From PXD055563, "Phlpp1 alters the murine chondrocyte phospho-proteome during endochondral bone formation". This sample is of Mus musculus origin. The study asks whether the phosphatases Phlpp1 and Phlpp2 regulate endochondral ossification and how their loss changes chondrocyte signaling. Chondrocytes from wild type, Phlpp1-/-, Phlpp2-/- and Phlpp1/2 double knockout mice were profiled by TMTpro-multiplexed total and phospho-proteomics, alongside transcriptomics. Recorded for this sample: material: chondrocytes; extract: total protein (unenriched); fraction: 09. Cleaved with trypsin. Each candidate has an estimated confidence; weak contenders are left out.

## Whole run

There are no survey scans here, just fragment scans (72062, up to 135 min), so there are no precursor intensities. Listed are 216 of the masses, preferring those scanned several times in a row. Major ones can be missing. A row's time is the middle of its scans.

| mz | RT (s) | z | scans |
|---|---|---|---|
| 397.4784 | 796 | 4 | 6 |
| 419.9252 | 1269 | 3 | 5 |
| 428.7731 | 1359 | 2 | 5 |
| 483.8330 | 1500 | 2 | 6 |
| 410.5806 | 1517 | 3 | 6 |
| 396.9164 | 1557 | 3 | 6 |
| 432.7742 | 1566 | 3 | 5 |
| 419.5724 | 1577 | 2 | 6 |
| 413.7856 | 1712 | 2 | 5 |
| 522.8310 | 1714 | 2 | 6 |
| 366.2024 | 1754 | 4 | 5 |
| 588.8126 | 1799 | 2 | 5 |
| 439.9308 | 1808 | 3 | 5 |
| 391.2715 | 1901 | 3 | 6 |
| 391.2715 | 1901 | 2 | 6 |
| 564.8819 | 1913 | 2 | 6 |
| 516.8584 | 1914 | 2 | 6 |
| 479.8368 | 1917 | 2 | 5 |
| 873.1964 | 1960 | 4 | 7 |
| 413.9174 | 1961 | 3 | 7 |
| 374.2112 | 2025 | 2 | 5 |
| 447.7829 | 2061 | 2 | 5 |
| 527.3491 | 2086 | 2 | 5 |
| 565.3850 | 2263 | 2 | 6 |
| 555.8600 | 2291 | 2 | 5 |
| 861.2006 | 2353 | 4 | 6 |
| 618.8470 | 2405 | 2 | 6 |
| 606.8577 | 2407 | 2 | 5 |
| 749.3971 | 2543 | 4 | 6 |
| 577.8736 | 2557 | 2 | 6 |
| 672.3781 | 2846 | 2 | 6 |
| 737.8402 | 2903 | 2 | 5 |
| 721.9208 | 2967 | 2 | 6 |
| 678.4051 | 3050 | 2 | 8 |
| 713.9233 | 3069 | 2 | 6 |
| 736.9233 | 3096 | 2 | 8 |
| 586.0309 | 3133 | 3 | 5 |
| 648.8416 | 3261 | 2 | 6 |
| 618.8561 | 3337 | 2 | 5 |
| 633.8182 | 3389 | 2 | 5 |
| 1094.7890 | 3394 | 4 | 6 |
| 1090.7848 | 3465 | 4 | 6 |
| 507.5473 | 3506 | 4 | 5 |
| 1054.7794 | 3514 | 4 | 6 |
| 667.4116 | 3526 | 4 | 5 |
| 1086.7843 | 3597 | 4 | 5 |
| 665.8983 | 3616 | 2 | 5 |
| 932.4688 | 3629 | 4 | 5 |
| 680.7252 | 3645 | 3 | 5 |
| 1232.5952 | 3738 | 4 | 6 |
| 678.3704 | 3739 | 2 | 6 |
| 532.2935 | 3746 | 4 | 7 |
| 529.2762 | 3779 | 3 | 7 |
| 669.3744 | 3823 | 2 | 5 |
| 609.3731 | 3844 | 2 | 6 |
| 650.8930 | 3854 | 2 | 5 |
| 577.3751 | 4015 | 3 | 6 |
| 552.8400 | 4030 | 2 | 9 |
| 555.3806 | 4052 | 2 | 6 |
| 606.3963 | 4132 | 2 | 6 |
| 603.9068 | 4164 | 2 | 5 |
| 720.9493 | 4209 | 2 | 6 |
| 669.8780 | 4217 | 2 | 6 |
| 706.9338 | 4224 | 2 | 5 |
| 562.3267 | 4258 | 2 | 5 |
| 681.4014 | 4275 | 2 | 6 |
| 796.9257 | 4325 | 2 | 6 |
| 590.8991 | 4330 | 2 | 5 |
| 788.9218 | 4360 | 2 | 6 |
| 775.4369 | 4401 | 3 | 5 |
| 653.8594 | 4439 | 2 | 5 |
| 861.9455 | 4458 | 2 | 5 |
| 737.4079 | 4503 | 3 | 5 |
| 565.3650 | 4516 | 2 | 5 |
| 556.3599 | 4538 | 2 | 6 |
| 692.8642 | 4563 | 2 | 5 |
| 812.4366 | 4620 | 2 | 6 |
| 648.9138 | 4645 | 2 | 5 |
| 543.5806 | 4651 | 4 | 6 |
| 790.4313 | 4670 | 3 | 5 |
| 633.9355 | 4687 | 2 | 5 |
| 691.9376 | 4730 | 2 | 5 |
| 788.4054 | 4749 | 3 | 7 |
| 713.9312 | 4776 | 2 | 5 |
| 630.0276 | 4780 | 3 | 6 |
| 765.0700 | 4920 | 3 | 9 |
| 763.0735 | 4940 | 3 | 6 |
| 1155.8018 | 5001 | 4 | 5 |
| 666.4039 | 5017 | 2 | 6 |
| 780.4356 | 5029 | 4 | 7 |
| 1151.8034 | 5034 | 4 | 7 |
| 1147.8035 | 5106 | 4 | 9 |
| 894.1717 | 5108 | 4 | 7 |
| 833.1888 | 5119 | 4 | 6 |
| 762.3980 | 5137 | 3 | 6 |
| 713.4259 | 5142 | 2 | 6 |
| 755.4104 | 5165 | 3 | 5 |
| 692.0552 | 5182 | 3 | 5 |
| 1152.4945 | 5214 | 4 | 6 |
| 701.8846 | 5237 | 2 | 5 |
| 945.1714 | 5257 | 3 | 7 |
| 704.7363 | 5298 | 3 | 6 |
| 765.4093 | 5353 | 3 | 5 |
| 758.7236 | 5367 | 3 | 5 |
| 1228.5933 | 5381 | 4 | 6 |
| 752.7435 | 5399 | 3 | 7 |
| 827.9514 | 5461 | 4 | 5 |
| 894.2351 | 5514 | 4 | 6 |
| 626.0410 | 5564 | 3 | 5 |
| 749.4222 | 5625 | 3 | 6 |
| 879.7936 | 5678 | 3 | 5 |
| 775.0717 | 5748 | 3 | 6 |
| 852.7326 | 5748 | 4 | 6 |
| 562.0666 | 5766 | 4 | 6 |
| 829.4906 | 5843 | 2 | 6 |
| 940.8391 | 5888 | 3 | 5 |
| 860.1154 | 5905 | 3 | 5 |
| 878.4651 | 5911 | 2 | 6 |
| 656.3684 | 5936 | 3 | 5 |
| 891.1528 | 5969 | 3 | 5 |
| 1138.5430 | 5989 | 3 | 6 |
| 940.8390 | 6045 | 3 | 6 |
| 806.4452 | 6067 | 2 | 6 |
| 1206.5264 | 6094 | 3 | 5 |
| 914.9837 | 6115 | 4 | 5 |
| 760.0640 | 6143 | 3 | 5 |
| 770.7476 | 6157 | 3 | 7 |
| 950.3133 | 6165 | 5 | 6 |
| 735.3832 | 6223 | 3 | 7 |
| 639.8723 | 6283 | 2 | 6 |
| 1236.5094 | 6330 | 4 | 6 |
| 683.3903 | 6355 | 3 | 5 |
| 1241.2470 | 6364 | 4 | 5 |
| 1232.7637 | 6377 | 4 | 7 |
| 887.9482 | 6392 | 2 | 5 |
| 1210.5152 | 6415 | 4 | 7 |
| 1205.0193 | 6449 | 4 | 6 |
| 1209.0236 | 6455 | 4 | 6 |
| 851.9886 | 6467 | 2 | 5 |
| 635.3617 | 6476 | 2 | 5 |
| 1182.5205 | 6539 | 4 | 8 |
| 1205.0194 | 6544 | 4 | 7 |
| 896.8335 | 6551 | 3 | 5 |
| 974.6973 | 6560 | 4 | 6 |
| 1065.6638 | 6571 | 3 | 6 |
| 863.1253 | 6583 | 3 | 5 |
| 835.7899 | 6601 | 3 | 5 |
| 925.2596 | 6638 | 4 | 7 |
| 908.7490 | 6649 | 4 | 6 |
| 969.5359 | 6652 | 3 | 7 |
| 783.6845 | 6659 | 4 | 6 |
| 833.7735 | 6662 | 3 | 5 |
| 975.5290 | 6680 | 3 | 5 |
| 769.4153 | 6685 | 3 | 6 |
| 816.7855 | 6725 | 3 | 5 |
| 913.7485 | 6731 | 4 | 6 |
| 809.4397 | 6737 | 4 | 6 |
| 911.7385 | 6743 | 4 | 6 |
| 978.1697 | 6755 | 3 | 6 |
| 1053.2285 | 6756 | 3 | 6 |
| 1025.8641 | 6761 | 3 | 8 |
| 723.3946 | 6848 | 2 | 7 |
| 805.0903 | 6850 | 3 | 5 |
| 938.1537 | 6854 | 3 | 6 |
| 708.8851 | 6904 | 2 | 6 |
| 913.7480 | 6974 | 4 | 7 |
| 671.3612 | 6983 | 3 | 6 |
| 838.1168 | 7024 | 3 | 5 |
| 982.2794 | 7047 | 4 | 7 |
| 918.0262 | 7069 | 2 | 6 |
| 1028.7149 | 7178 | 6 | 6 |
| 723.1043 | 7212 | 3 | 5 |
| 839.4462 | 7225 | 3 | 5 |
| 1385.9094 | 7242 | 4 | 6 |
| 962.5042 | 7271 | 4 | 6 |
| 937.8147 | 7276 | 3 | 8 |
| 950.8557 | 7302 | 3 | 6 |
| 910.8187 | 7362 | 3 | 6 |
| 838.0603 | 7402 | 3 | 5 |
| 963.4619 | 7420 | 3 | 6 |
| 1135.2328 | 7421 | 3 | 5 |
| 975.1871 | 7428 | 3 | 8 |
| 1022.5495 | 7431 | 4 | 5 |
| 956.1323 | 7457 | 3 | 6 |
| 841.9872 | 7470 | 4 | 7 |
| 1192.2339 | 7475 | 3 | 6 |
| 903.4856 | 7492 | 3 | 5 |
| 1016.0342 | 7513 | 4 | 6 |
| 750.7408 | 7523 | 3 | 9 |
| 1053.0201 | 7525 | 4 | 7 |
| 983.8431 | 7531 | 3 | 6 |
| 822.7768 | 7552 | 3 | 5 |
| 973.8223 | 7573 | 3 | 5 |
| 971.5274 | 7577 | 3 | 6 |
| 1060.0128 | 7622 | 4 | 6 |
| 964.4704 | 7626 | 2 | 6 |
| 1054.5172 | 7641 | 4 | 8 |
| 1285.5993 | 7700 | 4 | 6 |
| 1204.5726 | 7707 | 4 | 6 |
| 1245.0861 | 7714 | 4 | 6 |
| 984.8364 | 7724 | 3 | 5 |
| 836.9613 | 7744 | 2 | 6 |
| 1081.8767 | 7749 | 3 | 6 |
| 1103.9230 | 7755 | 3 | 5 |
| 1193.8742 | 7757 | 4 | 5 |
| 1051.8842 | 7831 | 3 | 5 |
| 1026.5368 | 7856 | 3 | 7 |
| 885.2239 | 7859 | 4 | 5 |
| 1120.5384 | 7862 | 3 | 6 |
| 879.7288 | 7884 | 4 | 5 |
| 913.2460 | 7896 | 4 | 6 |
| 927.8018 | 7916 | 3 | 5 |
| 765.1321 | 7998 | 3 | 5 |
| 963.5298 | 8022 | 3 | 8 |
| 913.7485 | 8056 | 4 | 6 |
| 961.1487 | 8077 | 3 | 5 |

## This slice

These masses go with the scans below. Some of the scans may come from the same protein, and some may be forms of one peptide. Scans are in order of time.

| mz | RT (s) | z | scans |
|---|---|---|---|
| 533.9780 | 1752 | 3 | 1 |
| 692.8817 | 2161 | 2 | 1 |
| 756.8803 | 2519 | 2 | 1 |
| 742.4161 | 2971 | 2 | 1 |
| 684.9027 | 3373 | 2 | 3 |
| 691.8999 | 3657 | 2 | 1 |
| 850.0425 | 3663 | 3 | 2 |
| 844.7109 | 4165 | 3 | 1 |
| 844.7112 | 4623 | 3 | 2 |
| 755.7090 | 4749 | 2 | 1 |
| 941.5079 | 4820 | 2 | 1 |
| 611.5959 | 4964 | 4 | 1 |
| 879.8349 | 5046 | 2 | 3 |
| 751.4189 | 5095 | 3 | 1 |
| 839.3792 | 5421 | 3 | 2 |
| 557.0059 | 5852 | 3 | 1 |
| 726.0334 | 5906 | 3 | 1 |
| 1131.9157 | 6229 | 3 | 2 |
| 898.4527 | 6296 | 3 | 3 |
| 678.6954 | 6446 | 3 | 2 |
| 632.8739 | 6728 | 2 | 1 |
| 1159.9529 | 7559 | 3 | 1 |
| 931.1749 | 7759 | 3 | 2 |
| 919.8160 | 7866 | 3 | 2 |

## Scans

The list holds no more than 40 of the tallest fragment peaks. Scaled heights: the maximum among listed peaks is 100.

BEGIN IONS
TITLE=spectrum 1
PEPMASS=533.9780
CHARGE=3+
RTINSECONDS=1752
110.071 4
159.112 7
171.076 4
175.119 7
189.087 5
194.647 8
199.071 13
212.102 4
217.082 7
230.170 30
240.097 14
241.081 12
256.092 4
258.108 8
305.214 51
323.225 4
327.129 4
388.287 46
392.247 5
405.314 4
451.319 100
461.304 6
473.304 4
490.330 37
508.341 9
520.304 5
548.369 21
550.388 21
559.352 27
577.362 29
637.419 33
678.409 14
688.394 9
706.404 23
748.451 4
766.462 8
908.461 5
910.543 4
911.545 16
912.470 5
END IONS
Candidates:
- K[+304.2071]GSEQESVK[+304.2071] [95%]
Source protein: cAMP-dependent protein kinase catalytic subunit alpha (Prkaca, P05132)
Labelled peaks: 451.319 = y1, 305.214 = cleaved tag, 490.330 = b2, 637.419 = y3, 577.362 = b3, 559.352 = b3-H2O, 706.404 = b4, 550.388 = y2, 240.097 = internal-EQ-H2O, 678.409 = a4, 199.071 = internal-SE-H2O, 688.394 = b4-H2O, 766.462 = y4, 258.108 = internal-EQ, 217.082 = internal-SE, 189.087 = internal-SE-CO, 473.304 = b2-NH3, 748.451 = y4-H2O, 405.314 = a1

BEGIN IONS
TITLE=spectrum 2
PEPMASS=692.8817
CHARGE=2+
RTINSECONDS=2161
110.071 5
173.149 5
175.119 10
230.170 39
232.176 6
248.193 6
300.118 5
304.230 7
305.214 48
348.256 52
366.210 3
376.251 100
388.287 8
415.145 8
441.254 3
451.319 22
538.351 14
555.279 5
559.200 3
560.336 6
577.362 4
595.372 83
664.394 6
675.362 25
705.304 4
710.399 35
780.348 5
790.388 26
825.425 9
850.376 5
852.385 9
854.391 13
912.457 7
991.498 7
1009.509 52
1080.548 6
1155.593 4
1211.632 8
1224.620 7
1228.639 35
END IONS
Candidates:
- [+304.2071]-APSDN[+0.9840]GSK[+304.2071] [99%]
Source protein: Fibronectin type-III domain-containing protein 3A (Fndc3a, Q8BX90)
Labelled peaks: 376.251 = b1, 595.372 = y3, 348.256 = a1, 1009.509 = y7, 305.214 = cleaved tag, 710.399 = y4, 790.388 = b5, 675.362 = b4, 451.319 = y1, 538.351 = y2, 825.425 = y5, 415.145 = internal-PSDN[+0.9840], 991.498 = y7-H2O, 912.457 = y6, 560.336 = b3, 300.118 = internal-PSD, 577.362 = y3-H2O, 559.200 = internal-PSDN[+0.9840]GS

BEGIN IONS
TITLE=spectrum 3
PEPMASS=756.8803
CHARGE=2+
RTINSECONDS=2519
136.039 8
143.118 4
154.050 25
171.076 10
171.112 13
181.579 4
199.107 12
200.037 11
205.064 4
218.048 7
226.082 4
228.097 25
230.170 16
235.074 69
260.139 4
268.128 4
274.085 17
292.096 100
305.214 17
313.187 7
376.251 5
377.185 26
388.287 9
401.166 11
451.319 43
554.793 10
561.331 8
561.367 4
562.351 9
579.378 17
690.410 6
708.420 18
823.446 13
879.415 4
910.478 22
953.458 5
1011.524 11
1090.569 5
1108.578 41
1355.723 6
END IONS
Candidates:
- SM[+15.9949]GLPTSDEQK[+304.2071] [99%]
Source protein: Nuclear migration protein nudC (Nudc, O35685)
Labelled peaks: 292.096 = b3, 235.074 = b2, 451.319 = y1, 1108.578 = y7, 228.097 = b3-CH4SO, 910.478 = y5, 708.420 = y3, 579.378 = y2, 274.085 = b3-H2O, 305.214 = cleaved tag, 171.112 = internal-GL, 823.446 = y4, 199.107 = internal-PT, 401.166 = internal-PTSD, 1011.524 = y6, 171.076 = b2-CH4SO, 554.793 = y7²⁺, 562.351 = y2-NH3, 690.410 = y3-H2O, 1090.569 = y7-H2O, 143.118 = internal-GL-CO, 205.064 = internal-M[+15.9949]G, 561.367 = y2-H2O

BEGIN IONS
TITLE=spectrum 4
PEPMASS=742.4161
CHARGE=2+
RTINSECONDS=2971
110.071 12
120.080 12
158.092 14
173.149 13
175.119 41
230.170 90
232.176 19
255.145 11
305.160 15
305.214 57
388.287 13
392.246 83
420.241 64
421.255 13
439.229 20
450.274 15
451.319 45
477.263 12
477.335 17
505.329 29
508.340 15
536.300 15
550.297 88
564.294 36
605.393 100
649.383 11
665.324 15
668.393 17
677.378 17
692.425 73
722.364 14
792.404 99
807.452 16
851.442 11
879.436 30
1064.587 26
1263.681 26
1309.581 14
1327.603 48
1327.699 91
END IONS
Candidates:
- [+304.2071]-N[+0.9840]GSLDSPGK[+304.2071] [99%]
Source protein: Nuclear migration protein nudC (Nudc, O35685)
Labelled peaks: 605.393 = y3, 792.404 = b5, 392.246 = a1, 692.425 = y4, 420.241 = b1, 305.214 = cleaved tag, 451.319 = y1, 564.294 = b3, 879.436 = b6, 1064.587 = y8, 677.378 = b4, 807.452 = y5, 508.340 = y2, 536.300 = a3, 477.263 = b2, 649.383 = a4, 851.442 = a6

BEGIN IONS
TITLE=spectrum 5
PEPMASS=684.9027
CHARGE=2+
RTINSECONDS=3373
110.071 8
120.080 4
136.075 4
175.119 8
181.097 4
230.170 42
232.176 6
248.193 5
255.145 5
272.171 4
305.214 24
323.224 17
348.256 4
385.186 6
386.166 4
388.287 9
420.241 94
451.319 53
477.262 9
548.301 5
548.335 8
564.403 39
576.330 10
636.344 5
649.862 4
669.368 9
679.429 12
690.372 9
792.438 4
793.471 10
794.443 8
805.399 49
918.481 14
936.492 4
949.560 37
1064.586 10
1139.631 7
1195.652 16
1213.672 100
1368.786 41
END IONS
Candidates:
- [+304.2071]-N[+0.9840]GVNDIK[+304.2071] [99%]
Source protein: cAMP-dependent protein kinase catalytic subunit alpha (Prkaca, P05132)
Labelled peaks: 420.241 = b1, 451.319 = y1, 805.399 = b5, 1368.786 = precursor, 564.403 = y2, 949.560 = y6, 305.214 = cleaved tag, 918.481 = b6, 679.429 = y3, 793.471 = y4, 576.330 = b3, 690.372 = b4, 477.262 = b2, 548.335 = a3, 386.166 = internal-GVND

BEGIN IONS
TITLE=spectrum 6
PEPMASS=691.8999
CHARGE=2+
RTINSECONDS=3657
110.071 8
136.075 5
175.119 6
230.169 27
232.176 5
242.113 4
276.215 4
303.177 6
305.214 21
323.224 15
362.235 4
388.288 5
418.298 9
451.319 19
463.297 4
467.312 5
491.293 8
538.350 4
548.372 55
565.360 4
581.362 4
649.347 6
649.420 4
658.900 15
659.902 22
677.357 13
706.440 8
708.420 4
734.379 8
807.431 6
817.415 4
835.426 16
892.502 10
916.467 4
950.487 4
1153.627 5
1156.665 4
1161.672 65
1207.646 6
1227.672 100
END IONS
Candidates:
- [+304.2071]-WGEGTPK[+304.2071] [99%]
Source protein: Fibronectin type-III domain-containing protein 3A (Fndc3a, Q8BX90)
Labelled peaks: 548.372 = y2, 305.214 = cleaved tag, 451.319 = y1, 835.426 = b5, 677.357 = b3, 892.502 = y6, 706.440 = y4, 491.293 = b1, 734.379 = b4, 807.431 = a5, 649.420 = y3, 817.415 = b5-H2O, 463.297 = a1

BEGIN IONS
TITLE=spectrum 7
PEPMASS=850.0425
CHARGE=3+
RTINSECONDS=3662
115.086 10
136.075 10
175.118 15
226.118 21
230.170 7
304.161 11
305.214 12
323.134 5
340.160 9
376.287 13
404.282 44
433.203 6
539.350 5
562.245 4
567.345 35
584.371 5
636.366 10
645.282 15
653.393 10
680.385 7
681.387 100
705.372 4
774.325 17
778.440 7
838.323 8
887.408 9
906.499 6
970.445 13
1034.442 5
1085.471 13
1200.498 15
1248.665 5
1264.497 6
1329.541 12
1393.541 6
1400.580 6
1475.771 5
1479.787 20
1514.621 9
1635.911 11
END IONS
Candidates:
- [+304.2071]-VYNPQNAEDDM[+15.9949]IEM[+15.9949]EEER [99%]
Source protein: Nucleobindin-2 (Nucb2, P81117)
Labelled peaks: 681.387 = b3, 404.282 = b1, 567.345 = b2, 226.118 = internal-PQ, 774.325 = y6-CH4SO, 175.118 = y1, 645.282 = y5-CH4SO, 376.287 = a1, 305.214 = cleaved tag, 304.161 = y2, 653.393 = a3, 136.075 = Imm-Y, 887.408 = y7-CH4SO, 340.160 = internal-NPQ, 838.323 = y6, 778.440 = b4, 1264.497 = y10-CH4SO, 433.203 = y3, 1393.541 = y11-CH4SO, 906.499 = b5, 539.350 = a2, 1034.442 = y8-CH4SO, 562.245 = y4

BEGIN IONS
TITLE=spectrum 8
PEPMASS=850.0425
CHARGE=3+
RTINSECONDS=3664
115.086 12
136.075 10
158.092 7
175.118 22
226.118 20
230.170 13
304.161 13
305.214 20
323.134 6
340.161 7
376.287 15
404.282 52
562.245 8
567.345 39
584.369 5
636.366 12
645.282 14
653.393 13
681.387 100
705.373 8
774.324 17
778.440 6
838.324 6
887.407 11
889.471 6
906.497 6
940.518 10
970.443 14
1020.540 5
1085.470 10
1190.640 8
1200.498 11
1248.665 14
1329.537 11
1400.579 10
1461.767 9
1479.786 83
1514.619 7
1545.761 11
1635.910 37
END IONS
The same precursor as scan 7 and at about the same time. The peaks in common include that scan's b2, b3, b4, b5, y1, y2, y4 and y6.
Candidates:
- [+304.2071]-VYNPQNAEDDM[+15.9949]IEM[+15.9949]EEER [99%]
Source protein: Nucleobindin-2 (Nucb2, P81117)
Labelled peaks: 681.387 = b3, 404.282 = b1, 567.345 = b2, 175.118 = y1, 305.214 = cleaved tag, 226.118 = internal-PQ, 774.324 = y6-CH4SO, 376.287 = a1, 645.282 = y5-CH4SO, 304.161 = y2, 653.393 = a3, 887.407 = y7-CH4SO, 136.075 = Imm-Y, 562.245 = y4, 158.092 = y1-NH3, 340.161 = internal-NPQ, 906.497 = b5, 838.324 = y6, 778.440 = b4, 889.471 = b5-NH3, 1020.540 = b6

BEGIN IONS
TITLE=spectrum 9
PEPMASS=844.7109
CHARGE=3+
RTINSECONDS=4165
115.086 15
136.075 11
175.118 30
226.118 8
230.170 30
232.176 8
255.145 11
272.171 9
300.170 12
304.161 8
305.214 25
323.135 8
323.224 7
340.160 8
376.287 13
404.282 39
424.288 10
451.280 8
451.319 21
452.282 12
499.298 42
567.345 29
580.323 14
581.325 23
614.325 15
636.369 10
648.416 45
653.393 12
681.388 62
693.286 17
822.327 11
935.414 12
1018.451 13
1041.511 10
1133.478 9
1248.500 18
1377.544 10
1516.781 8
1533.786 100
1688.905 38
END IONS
Compared with scan 7, this peptide measures about 15.99 Da lighter. Recurring here: that scan's b1, b2, b3, y1 and y2. Shifted by that mass: scan 7's y6 to 822.327.
Candidates:
- [+304.2071]-VYNPQNAEDDM[+15.9949]IEMEEER [90%]
Source protein: Nucleobindin-2 (Nucb2, P81117)
Labelled peaks: 681.388 = b3, 404.282 = b1, 175.118 = y1, 567.345 = b2, 305.214 = cleaved tag, 1248.500 = y10-CH4SO, 693.286 = y5, 1018.451 = y8-CH4SO, 376.287 = a1, 653.393 = a3, 935.414 = y7, 822.327 = y6, 136.075 = Imm-Y, 1377.544 = y11-CH4SO, 1133.478 = y9-CH4SO, 340.160 = internal-NPQ, 304.161 = y2

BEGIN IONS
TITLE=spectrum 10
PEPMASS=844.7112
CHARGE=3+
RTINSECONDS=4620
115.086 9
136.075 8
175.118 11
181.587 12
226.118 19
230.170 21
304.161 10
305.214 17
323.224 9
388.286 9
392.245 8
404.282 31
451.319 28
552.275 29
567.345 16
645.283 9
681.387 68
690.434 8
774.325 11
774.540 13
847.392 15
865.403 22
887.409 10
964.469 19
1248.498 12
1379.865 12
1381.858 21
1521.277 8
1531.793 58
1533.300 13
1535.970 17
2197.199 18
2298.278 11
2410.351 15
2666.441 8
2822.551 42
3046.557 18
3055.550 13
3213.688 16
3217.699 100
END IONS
Candidates:
- [+304.2071]-VYNPQNAEDDMIEM[+15.9949]EEER [50%]
- [+304.2071]-VYNPQNAEDDM[+15.9949]IEMEEER [40%]
Same sequence; the site is what is uncertain.
Source protein: Nucleobindin-2 (Nucb2, P81117)
Labelled peaks for the leading candidate: 681.387 = b3, 404.282 = b1, 305.214 = cleaved tag, 567.345 = b2, 1248.498 = y10-CH4SO, 774.325 = y6-CH4SO, 175.118 = y1, 887.409 = y7-CH4SO, 304.161 = y2, 645.283 = y5-CH4SO, 136.075 = Imm-Y

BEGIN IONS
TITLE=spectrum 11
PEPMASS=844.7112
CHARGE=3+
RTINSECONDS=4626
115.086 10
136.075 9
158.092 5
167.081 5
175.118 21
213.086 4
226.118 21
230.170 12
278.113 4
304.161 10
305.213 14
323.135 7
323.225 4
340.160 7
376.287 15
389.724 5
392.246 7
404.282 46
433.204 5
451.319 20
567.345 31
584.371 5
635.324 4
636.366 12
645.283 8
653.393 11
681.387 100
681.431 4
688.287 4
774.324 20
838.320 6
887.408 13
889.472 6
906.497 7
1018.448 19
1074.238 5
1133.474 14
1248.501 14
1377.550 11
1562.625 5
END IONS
The same precursor as scan 9, but 8 min later. A modification may sit on another residue here, which would move the fragments between the two sites. Shared peaks include scan 9's b1, b2, b3, y1 and y2.
Candidates:
- [+304.2071]-VYNPQNAEDDMIEM[+15.9949]EEER [85%]
- [+304.2071]-VYNPQNAEDDM[+15.9949]IEMEEER [5%]
Same sequence; the site is what is uncertain.
Source protein: Nucleobindin-2 (Nucb2, P81117)
Labelled peaks for the leading candidate: 681.387 = b3, 404.282 = b1, 567.345 = b2, 175.118 = y1, 226.118 = internal-PQ, 774.324 = y6-CH4SO, 1018.448 = y8-CH4SO, 376.287 = a1, 1248.501 = y10-CH4SO, 305.213 = cleaved tag, 1133.474 = y9-CH4SO, 887.408 = y7-CH4SO, 1377.550 = y11-CH4SO, 653.393 = a3, 304.161 = y2, 136.075 = Imm-Y, 645.283 = y5-CH4SO, 340.160 = internal-NPQ, 906.497 = b5, 838.320 = y6, 889.472 = b5-NH3, 433.204 = y3, 1562.625 = y13-CH4SO, 158.092 = y1-NH3, 278.113 = internal-YN

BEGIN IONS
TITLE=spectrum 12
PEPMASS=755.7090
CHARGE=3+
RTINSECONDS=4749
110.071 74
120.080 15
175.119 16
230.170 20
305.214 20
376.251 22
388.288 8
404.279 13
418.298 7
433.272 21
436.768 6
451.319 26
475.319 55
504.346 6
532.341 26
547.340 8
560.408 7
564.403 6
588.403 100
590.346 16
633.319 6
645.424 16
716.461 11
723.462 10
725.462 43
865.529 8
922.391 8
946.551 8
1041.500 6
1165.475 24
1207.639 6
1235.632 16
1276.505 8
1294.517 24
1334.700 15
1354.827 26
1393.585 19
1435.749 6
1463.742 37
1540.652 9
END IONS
Candidates:
- [+304.2071]-AVLHFVEGGEC[+57.0215]EEETVR [99%]
Source protein: Interferon-related developmental regulator 2 (Ifrd2, Q9D8U0)
Labelled peaks: 588.403 = b3, 110.071 = Imm-H, 475.319 = b2, 725.462 = b4, 1294.517 = y11, 1165.475 = y10, 376.251 = b1, 305.214 = cleaved tag, 1393.585 = y12, 175.119 = y1, 120.080 = Imm-F, 1540.652 = y13, 1276.505 = y11-H2O, 922.391 = y7, 560.408 = a3, 436.768 = b5²⁺, 633.319 = y5
Likely also present: [+304.2071]-GAVIATELK[+304.2071] (2+, m/z 755.48): 433.272 = b2, 451.319 = y1, 532.341 = b3, 564.403 = y2, 645.424 = b4, 716.461 = b5, 865.529 = y5, 946.551 = b7

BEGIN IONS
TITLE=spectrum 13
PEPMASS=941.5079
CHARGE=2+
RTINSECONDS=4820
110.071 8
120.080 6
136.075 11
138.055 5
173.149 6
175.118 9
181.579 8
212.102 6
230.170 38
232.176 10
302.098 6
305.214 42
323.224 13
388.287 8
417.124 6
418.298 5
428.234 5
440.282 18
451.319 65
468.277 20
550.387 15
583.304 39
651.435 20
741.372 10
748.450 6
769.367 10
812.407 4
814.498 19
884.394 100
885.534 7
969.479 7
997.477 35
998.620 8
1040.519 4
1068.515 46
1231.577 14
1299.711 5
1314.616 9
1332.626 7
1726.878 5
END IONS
Candidates:
- [+304.2071]-YDGEDLAYTVK[+304.2071] [99%]
Source protein: Fibronectin type-III domain-containing protein 3A (Fndc3a, Q8BX90)
Labelled peaks: 884.394 = b5, 451.319 = y1, 1068.515 = b7, 305.214 = cleaved tag, 583.304 = b2, 997.477 = b6, 651.435 = y3, 468.277 = b1, 814.498 = y4, 440.282 = a1, 550.387 = y2, 1231.577 = b8, 136.075 = Imm-Y, 769.367 = b4, 741.372 = a4, 1314.616 = b9-H2O, 998.620 = y6, 885.534 = y5, 1332.626 = b9, 969.479 = a6, 302.098 = internal-DGE, 417.124 = internal-DGED, 1299.711 = y9, 1040.519 = a7

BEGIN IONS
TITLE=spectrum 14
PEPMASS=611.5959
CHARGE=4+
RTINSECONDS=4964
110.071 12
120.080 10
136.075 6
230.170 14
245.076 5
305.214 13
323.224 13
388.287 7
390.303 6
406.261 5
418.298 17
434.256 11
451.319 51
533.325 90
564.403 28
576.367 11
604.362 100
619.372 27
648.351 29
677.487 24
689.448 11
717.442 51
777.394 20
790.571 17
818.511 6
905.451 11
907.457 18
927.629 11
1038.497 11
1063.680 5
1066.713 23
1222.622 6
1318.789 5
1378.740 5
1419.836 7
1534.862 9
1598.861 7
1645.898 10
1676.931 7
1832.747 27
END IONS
Candidates:
- [+304.2071]-LDALQDTGM[+15.9949]NHHLLLK[+304.2071] [99%]
Source protein: Nucleobindin-2 (Nucb2, P81117)
Labelled peaks: 604.362 = b3, 533.325 = b2, 451.319 = y1, 717.442 = b4, 564.403 = y2, 677.487 = y3, 418.298 = b1, 790.571 = y4, 305.214 = cleaved tag, 110.071 = Imm-H, 576.367 = a3, 927.629 = y5, 689.448 = a4, 1534.862 = y11-CH4SO, 1419.836 = y10-CH4SO, 1598.861 = y11, 390.303 = a1, 1318.789 = y9-CH4SO

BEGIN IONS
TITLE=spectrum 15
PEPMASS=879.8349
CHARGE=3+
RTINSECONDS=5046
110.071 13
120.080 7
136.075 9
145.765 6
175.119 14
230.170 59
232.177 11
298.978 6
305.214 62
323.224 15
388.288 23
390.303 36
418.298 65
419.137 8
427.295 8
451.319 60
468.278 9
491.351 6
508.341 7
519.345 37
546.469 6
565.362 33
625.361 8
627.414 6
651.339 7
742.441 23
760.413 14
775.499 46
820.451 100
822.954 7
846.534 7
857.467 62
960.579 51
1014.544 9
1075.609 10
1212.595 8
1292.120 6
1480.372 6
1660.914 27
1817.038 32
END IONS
Candidates:
- [+304.2071]-ITWDPPK[+304.2071]DN[+0.9840]GGAPINK[+304.2071] isolated at M+1 [90%]
Source protein: Fibronectin type-III domain-containing protein 3A (Fndc3a, Q8BX90)
Labelled peaks: 820.451 = b4, 418.298 = b1, 305.214 = cleaved tag, 857.467 = internal-PPK[+304.2071]DN[+0.9840], 451.319 = y1, 960.579 = y7, 775.499 = y4, 519.345 = b2, 390.303 = a1, 565.362 = y2, 1817.038 = y12, 742.441 = internal-DPPK[+304.2071], 760.413 = internal-PK[+304.2071]DN[+0.9840], 1075.609 = y8, 846.534 = y5, 627.414 = internal-PPK[+304.2071], 491.351 = a2

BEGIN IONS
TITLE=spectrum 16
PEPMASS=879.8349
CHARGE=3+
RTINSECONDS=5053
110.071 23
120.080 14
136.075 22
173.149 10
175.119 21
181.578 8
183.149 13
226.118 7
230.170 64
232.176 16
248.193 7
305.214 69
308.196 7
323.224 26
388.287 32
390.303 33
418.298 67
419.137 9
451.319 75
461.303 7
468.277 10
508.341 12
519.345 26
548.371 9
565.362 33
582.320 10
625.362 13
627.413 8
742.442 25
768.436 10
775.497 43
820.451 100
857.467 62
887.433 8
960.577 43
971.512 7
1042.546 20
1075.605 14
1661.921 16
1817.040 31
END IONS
Candidates:
- [+304.2071]-ITWDPPK[+304.2071]DN[+0.9840]GGAPINK[+304.2071] isolated at M+1 [80%]
Source protein: Fibronectin type-III domain-containing protein 3A (Fndc3a, Q8BX90), if the peptide is right
Labelled peaks: 820.451 = b4, 451.319 = y1, 305.214 = cleaved tag, 418.298 = b1, 857.467 = internal-PPK[+304.2071]DN[+0.9840], 960.577 = y7, 775.497 = y4, 390.303 = a1, 565.362 = y2, 1817.040 = y12, 519.345 = b2, 742.442 = internal-DPPK[+304.2071], 1075.605 = y8, 627.413 = internal-PPK[+304.2071], 971.512 = b13-NH3²⁺, 226.118 = internal-GAP

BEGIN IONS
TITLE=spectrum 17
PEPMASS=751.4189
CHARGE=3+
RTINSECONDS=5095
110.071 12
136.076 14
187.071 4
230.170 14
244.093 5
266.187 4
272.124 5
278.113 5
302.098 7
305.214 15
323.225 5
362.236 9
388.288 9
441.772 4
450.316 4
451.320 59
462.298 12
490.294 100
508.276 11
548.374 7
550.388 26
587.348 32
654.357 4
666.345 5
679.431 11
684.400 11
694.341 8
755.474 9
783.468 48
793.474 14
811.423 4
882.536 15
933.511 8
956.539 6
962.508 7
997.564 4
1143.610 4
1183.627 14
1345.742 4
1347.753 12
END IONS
Candidates:
- [+304.2071]-GQPPVVDGELYNEVK[+304.2071] [99%]
Source protein: Nuclear migration protein nudC (Nudc, O35685)
Labelled peaks: 490.294 = b2, 451.320 = y1, 783.468 = b5, 587.348 = b3, 550.388 = y2, 305.214 = cleaved tag, 882.536 = b6, 136.076 = Imm-Y, 1183.627 = b9, 793.474 = y4, 462.298 = a2, 684.400 = b4, 508.276 = internal-PPVVD, 679.431 = y3, 362.236 = b1, 755.474 = a5, 302.098 = internal-DGE, 956.539 = y5, 272.124 = internal-VDG, 278.113 = internal-YN, 244.093 = internal-NE, 187.071 = internal-GE, 997.564 = b7

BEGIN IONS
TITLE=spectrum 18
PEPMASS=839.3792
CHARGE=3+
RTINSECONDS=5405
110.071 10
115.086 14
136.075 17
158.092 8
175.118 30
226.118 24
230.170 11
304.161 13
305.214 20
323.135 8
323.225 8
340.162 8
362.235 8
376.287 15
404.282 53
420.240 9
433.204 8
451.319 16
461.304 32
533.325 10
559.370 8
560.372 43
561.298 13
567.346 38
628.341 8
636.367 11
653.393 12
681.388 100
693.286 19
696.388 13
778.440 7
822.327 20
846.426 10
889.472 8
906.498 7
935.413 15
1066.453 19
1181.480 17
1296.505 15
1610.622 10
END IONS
Compared with scan 9, this peptide measures about 16.00 Da lighter. Recurring here: scan 9's b1, b2, b3, y1, y2, y5, y6 and y7.
Candidates:
- [+304.2071]-VYNPQNAEDDMIEMEEER [99%]
Source protein: Nucleobindin-2 (Nucb2, P81117)
Labelled peaks: 681.388 = b3, 404.282 = b1, 567.346 = b2, 175.118 = y1, 226.118 = internal-PQ, 822.327 = y6, 305.214 = cleaved tag, 1066.453 = y8, 693.286 = y5, 136.075 = Imm-Y, 1181.480 = y9, 1296.505 = y10, 935.413 = y7, 376.287 = a1, 304.161 = y2, 653.393 = a3, 1610.622 = y13, 158.092 = y1-NH3, 889.472 = b5-NH3, 340.162 = internal-NPQ, 433.204 = y3, 906.498 = b5, 778.440 = b4

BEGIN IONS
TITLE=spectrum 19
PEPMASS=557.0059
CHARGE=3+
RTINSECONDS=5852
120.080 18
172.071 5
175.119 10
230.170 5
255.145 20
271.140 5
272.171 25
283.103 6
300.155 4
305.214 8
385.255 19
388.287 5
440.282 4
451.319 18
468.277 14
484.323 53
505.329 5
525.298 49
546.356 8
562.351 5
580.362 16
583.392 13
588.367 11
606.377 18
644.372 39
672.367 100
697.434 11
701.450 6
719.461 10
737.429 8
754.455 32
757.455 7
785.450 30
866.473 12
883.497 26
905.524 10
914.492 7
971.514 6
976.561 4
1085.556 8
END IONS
Candidates:
- [+304.2071]-SLTLADALEK[+304.2071] [99%]
Source protein: Interferon-related developmental regulator 2 (Ifrd2, Q9D8U0)
Labelled peaks: 606.377 = b3, 451.319 = y1, 580.362 = y2, 588.367 = b3-H2O, 719.461 = b4, 905.524 = b6, 305.214 = cleaved tag, 701.450 = b4-H2O, 562.351 = y2-H2O, 505.329 = b2, 976.561 = b7
Likely also present: [+304.2071]-YGFIEGNVVIPR (3+, m/z 556.65): 175.119 = y1, 272.171 = y2, 385.255 = y3, 484.323 = y4, 525.298 = b2, 583.392 = y5, 672.367 = b3, 697.434 = y6, 754.455 = y7, 785.450 = b4, 883.497 = y8, 914.492 = b5, 971.514 = b6, 1085.556 = b7

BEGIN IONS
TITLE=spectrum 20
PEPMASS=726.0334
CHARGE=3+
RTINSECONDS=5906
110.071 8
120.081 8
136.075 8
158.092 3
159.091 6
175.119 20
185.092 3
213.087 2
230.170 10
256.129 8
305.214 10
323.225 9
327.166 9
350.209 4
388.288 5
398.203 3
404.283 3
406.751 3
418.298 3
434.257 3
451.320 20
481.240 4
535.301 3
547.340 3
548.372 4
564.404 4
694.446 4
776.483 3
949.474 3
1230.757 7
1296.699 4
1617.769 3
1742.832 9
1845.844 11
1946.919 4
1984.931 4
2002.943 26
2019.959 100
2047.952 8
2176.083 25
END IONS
Candidates:
- [+304.2071]-EIQSSNLETAMSVIGDR + a sodium ion in place of a proton (+21.982 Da) (site open) [40%]
Source protein: Huntingtin-interacting protein K (Hypk, Q9CR41), if the peptide is right
Labelled peaks: 2176.083 = precursor, 175.119 = y1, 305.214 = cleaved tag, 1742.832 = y16, 1984.931 = b16-NH3, 158.092 = y1-NH3, 949.474 = y9, 434.257 = b1, 1617.769 = b12, 547.340 = b2

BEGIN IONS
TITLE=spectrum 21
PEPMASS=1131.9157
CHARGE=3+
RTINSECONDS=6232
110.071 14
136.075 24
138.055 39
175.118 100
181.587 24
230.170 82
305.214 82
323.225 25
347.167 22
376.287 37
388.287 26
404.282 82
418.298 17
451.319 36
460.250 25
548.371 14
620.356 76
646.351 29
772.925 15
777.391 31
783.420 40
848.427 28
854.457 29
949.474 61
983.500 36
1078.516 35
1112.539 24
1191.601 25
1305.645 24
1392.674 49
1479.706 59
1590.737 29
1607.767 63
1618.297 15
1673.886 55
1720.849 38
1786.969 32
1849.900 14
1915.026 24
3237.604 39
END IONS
Candidates:
- [+304.2071]-VTDYAEEK[+304.2071]EIQSSNLETAMSVIGDR [99%]
Source protein: Huntingtin-interacting protein K (Hypk, Q9CR41)
Labelled peaks: 175.118 = y1, 404.282 = b1, 305.214 = cleaved tag, 620.356 = b3, 1607.767 = y15, 949.474 = y9, 1479.706 = y14, 1673.886 = b9, 1392.674 = y13, 783.420 = b4, 1720.849 = y16, 376.287 = a1, 983.500 = b6, 1078.516 = y10, 1786.969 = b10, 777.391 = y7, 854.457 = b5, 1590.737 = y15-NH3, 646.351 = y6, 848.427 = y8, 1191.601 = y11, 460.250 = y4, 136.075 = Imm-Y, 1915.026 = b11, 1305.645 = y12, 1112.539 = b7, 347.167 = y3, 772.925 = b8²⁺, 1849.900 = y17

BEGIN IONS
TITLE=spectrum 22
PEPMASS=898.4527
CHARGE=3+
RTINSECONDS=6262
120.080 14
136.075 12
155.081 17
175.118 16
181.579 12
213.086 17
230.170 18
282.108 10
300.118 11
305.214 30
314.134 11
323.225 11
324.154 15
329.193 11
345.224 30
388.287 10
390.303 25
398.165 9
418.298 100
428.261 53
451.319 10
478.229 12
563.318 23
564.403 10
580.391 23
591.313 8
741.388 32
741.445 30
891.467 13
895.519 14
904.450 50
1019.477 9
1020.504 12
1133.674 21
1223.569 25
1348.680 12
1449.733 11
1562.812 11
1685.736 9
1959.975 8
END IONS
Candidates:
- [+304.2071]-LPPEPGLPDSYGFDYPTDVGPR [99%]
Source protein: Ribonucleoprotein PTB-binding 1 (Raver1, Q9CW46)
Labelled peaks: 418.298 = b1, 428.261 = y4, 904.450 = y8, 741.388 = y7, 305.214 = cleaved tag, 741.445 = b4, 1223.569 = y11, 390.303 = a1, 155.081 = internal-PG, 213.086 = internal-PD, 175.118 = y1, 324.154 = internal-PPE, 120.080 = Imm-F, 895.519 = b6, 136.075 = Imm-Y, 478.229 = internal-PPEPG, 329.193 = y3, 314.134 = internal-PTD, 300.118 = internal-PDS, 282.108 = internal-PDS-H2O, 1685.736 = y15, 1019.477 = y9, 591.313 = internal-PPEPGL

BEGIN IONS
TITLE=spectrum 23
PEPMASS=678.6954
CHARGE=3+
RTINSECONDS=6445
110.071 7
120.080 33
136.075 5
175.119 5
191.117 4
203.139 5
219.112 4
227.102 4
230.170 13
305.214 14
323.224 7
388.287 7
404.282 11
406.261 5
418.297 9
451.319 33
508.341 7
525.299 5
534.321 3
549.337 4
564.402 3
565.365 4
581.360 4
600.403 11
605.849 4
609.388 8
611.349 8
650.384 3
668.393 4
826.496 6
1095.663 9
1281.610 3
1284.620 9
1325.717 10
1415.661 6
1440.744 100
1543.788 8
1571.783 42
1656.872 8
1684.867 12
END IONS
Candidates:
- [+304.2071]-TQEK[+304.2071]DDDMLFAL [99%]
Source protein: Target of Myb1 membrane trafficking protein (Tom1, O88746)
Labelled peaks: 1440.744 = b7, 1571.783 = b8, 120.080 = Imm-F, 305.214 = cleaved tag, 1684.867 = b9, 1325.717 = b6, 1095.663 = b4, 1543.788 = a8, 1656.872 = a9, 406.261 = b1, 203.139 = y2, 191.117 = internal-FA-CO, 219.112 = internal-FA, 605.849 = b5²⁺, 534.321 = b2

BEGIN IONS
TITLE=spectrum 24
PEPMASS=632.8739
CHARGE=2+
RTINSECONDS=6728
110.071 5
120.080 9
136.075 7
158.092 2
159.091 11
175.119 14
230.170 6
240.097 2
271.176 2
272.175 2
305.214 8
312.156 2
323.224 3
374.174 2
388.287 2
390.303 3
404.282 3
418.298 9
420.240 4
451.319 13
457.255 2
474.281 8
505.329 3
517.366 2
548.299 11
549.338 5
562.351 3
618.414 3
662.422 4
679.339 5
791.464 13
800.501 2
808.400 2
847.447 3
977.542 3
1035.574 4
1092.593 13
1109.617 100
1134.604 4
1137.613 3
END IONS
Candidates:
- [+304.2071]-LMLEWIR [99%]
Source protein: Protein SAAL1 (Saal1, Q9D2C2)
Labelled peaks: 175.119 = y1, 791.464 = b4, 159.091 = Imm-W, 418.298 = b1, 474.281 = y3, 305.214 = cleaved tag, 549.338 = b2, 662.422 = b3, 390.303 = a1, 847.447 = y6, 977.542 = b5, 374.174 = internal-MLE, 457.255 = y3-NH3, 158.092 = y1-NH3, 271.176 = y2-NH3

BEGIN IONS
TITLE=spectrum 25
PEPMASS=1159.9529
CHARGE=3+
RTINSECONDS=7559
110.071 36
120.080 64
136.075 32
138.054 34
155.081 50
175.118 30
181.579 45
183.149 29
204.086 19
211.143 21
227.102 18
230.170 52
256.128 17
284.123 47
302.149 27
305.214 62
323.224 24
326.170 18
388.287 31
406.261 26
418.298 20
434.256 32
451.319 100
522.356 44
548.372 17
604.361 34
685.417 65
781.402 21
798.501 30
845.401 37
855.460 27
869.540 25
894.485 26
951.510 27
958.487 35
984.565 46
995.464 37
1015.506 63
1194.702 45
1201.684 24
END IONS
Candidates:
- [+304.2071]-EM[+15.9949]YTLGITNFPIPGEPGFPLNAIYAK[+304.2071] [90%]
Source protein: Actin-related protein 2/3 complex subunit 3 (Arpc3, Q9JM76)
Labelled peaks: 451.319 = y1, 685.417 = y3, 120.080 = Imm-F, 1015.506 = b6, 305.214 = cleaved tag, 284.123 = internal-PGE, 522.356 = y2, 845.401 = b4, 958.487 = b5, 136.075 = Imm-Y, 434.256 = b1, 798.501 = y4, 302.149 = internal-PGF, 951.510 = b6-CH4SO, 894.485 = b5-CH4SO, 406.261 = a1, 869.540 = y5, 781.402 = b4-CH4SO

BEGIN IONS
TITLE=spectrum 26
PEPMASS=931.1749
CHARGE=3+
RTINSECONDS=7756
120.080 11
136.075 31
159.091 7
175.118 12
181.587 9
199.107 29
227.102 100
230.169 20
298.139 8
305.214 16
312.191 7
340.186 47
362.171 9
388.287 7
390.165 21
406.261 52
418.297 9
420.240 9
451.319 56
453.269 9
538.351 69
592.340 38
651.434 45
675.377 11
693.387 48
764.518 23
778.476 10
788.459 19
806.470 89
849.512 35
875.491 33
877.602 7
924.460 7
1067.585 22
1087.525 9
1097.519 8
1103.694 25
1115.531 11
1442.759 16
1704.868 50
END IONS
Candidates:
- [+304.2071]-TWTLC[+47.9847]GTPEYLAPEIILSK[+304.2071] [85%]
Source protein: cAMP-dependent protein kinase catalytic subunit alpha (Prkaca, P05132) (or a close relative)
Labelled peaks: 227.102 = internal-PE, 806.470 = b4, 538.351 = y2, 451.319 = y1, 406.261 = b1, 693.387 = b3, 340.186 = internal-PEI, 651.434 = y3, 592.340 = b2, 136.075 = Imm-Y, 199.107 = internal-TP, 1103.694 = y7, 764.518 = y4, 390.165 = internal-PEY, 788.459 = b4-H2O, 305.214 = cleaved tag, 675.377 = b3-H2O, 1115.531 = b7, 778.476 = a4, 453.269 = internal-PEII, 1097.519 = b7-H2O, 298.139 = internal-APE, 159.091 = Imm-W, 877.602 = y5

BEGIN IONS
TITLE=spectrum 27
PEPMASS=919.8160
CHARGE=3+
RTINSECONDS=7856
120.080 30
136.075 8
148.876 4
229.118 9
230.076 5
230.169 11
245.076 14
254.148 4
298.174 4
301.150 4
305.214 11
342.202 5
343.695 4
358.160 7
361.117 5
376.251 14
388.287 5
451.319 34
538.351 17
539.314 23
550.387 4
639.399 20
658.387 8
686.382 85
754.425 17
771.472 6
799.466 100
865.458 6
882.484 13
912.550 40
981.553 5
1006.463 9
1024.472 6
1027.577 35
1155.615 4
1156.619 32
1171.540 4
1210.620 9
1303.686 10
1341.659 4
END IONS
Candidates:
- [+304.2071]-AYFILDEFLMGGDVQDTSK[+304.2071] [99%]
Source protein: AP-1 complex subunit sigma-1A (Ap1s1, P61967)
Labelled peaks: 799.466 = b4, 686.382 = b3, 912.550 = b5, 1027.577 = b6, 451.319 = y1, 1156.619 = b7, 120.080 = Imm-F, 539.314 = b2, 639.399 = y3, 538.351 = y2, 754.425 = y4, 245.076 = internal-DE, 376.251 = b1, 882.484 = y5, 305.214 = cleaved tag, 1303.686 = b8, 229.118 = internal-LD, 1210.620 = y9, 136.075 = Imm-Y, 658.387 = a3, 358.160 = internal-LDE, 865.458 = y5-NH3, 771.472 = a4, 361.117 = internal-MGGD, 981.553 = y6, 342.202 = internal-ILD, 230.076 = internal-GGD, 1341.659 = y10

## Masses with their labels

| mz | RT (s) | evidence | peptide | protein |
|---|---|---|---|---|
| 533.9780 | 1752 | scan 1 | K[+304.2071]GSEQESVK[+304.2071] | Prkaca |
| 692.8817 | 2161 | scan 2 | [+304.2071]-APSDN[+0.9840]GSK[+304.2071] | Fndc3a |
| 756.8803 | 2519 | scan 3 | SM[+15.9949]GLPTSDEQK[+304.2071] | Nudc |
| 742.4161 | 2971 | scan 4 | [+304.2071]-N[+0.9840]GSLDSPGK[+304.2071] | Nudc |
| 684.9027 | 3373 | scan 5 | [+304.2071]-N[+0.9840]GVNDIK[+304.2071] | Prkaca |
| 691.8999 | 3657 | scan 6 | [+304.2071]-WGEGTPK[+304.2071] | Fndc3a |
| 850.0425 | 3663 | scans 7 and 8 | [+304.2071]-VYNPQNAEDDM[+15.9949]IEM[+15.9949]EEER | Nucb2 |
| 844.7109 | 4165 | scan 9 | [+304.2071]-VYNPQNAEDDM[+15.9949]IEMEEER | Nucb2 |
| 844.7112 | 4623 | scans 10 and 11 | [+304.2071]-VYNPQNAEDDMIEM[+15.9949]EEER (site uncertain) | Nucb2 |
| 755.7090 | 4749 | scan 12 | [+304.2071]-AVLHFVEGGEC[+57.0215]EEETVR | Ifrd2 |
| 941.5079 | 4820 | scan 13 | [+304.2071]-YDGEDLAYTVK[+304.2071] | Fndc3a |
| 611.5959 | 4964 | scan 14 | [+304.2071]-LDALQDTGM[+15.9949]NHHLLLK[+304.2071] | Nucb2 |
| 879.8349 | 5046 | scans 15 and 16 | [+304.2071]-ITWDPPK[+304.2071]DN[+0.9840]GGAPINK[+304.2071] isolated at M+1 | Fndc3a |
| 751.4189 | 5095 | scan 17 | [+304.2071]-GQPPVVDGELYNEVK[+304.2071] | Nudc |
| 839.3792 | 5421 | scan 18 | [+304.2071]-VYNPQNAEDDMIEMEEER | Nucb2 |
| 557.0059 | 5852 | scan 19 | [+304.2071]-SLTLADALEK[+304.2071] | Ifrd2 |
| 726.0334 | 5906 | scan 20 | [+304.2071]-EIQSSNLETAMSVIGDR and a sodium ion in place of a proton (+21.982 Da), position not fixed by the fragments (only a guess) | Hypk, if the peptide is right |
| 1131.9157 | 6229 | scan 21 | [+304.2071]-VTDYAEEK[+304.2071]EIQSSNLETAMSVIGDR | Hypk |
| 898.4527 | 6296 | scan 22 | [+304.2071]-LPPEPGLPDSYGFDYPTDVGPR | Raver1 |
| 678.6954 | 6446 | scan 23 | [+304.2071]-TQEK[+304.2071]DDDMLFAL | Tom1 |
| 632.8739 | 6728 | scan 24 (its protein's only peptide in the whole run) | [+304.2071]-LMLEWIR | Saal1 (rests on one peptide) |
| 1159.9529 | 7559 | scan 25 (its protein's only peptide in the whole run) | [+304.2071]-EM[+15.9949]YTLGITNFPIPGEPGFPLNAIYAK[+304.2071] | Arpc3 (rests on one peptide) |
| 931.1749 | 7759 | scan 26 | [+304.2071]-TWTLC[+47.9847]GTPEYLAPEIILSK[+304.2071] | Prkaca (or a close relative) |
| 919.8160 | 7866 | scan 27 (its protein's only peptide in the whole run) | [+304.2071]-AYFILDEFLMGGDVQDTSK[+304.2071] | Ap1s1 (rests on one peptide) |

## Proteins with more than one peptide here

- Scans 1, 5 and 26: 3 peptides of cAMP-dependent protein kinase catalytic subunit alpha (Prkaca, P05132). These scans cover residues 9-17, 196-214 and 287-293 of its 351 residues. 1 of the peptides could also come from a close relative.
- Scans 2, 6, 13 and 15: 4 peptides of Fibronectin type-III domain-containing protein 3A (Fndc3a, Q8BX90). These scans cover residues 393-400, 518-528, 583-598 and 971-977 of its 1198 residues. Scan 16 may belong here too.
- Scans 3, 4 and 17: 3 peptides of Nuclear migration protein nudC (Nudc, O35685). These scans cover residues 134-142, 214-228 and 299-309 of its 332 residues.
- Scans 7, 8, 9, 10, 11, 14 and 18: 2 peptides of Nucleobindin-2 (Nucb2, P81117). These scans cover residues 122-137 and 277-294 of its 420 residues.
- Scans 12 and 19: 2 peptides of Interferon-related developmental regulator 2 (Ifrd2, Q9D8U0). These scans cover residues 116-125 and 334-350 of its 441 residues.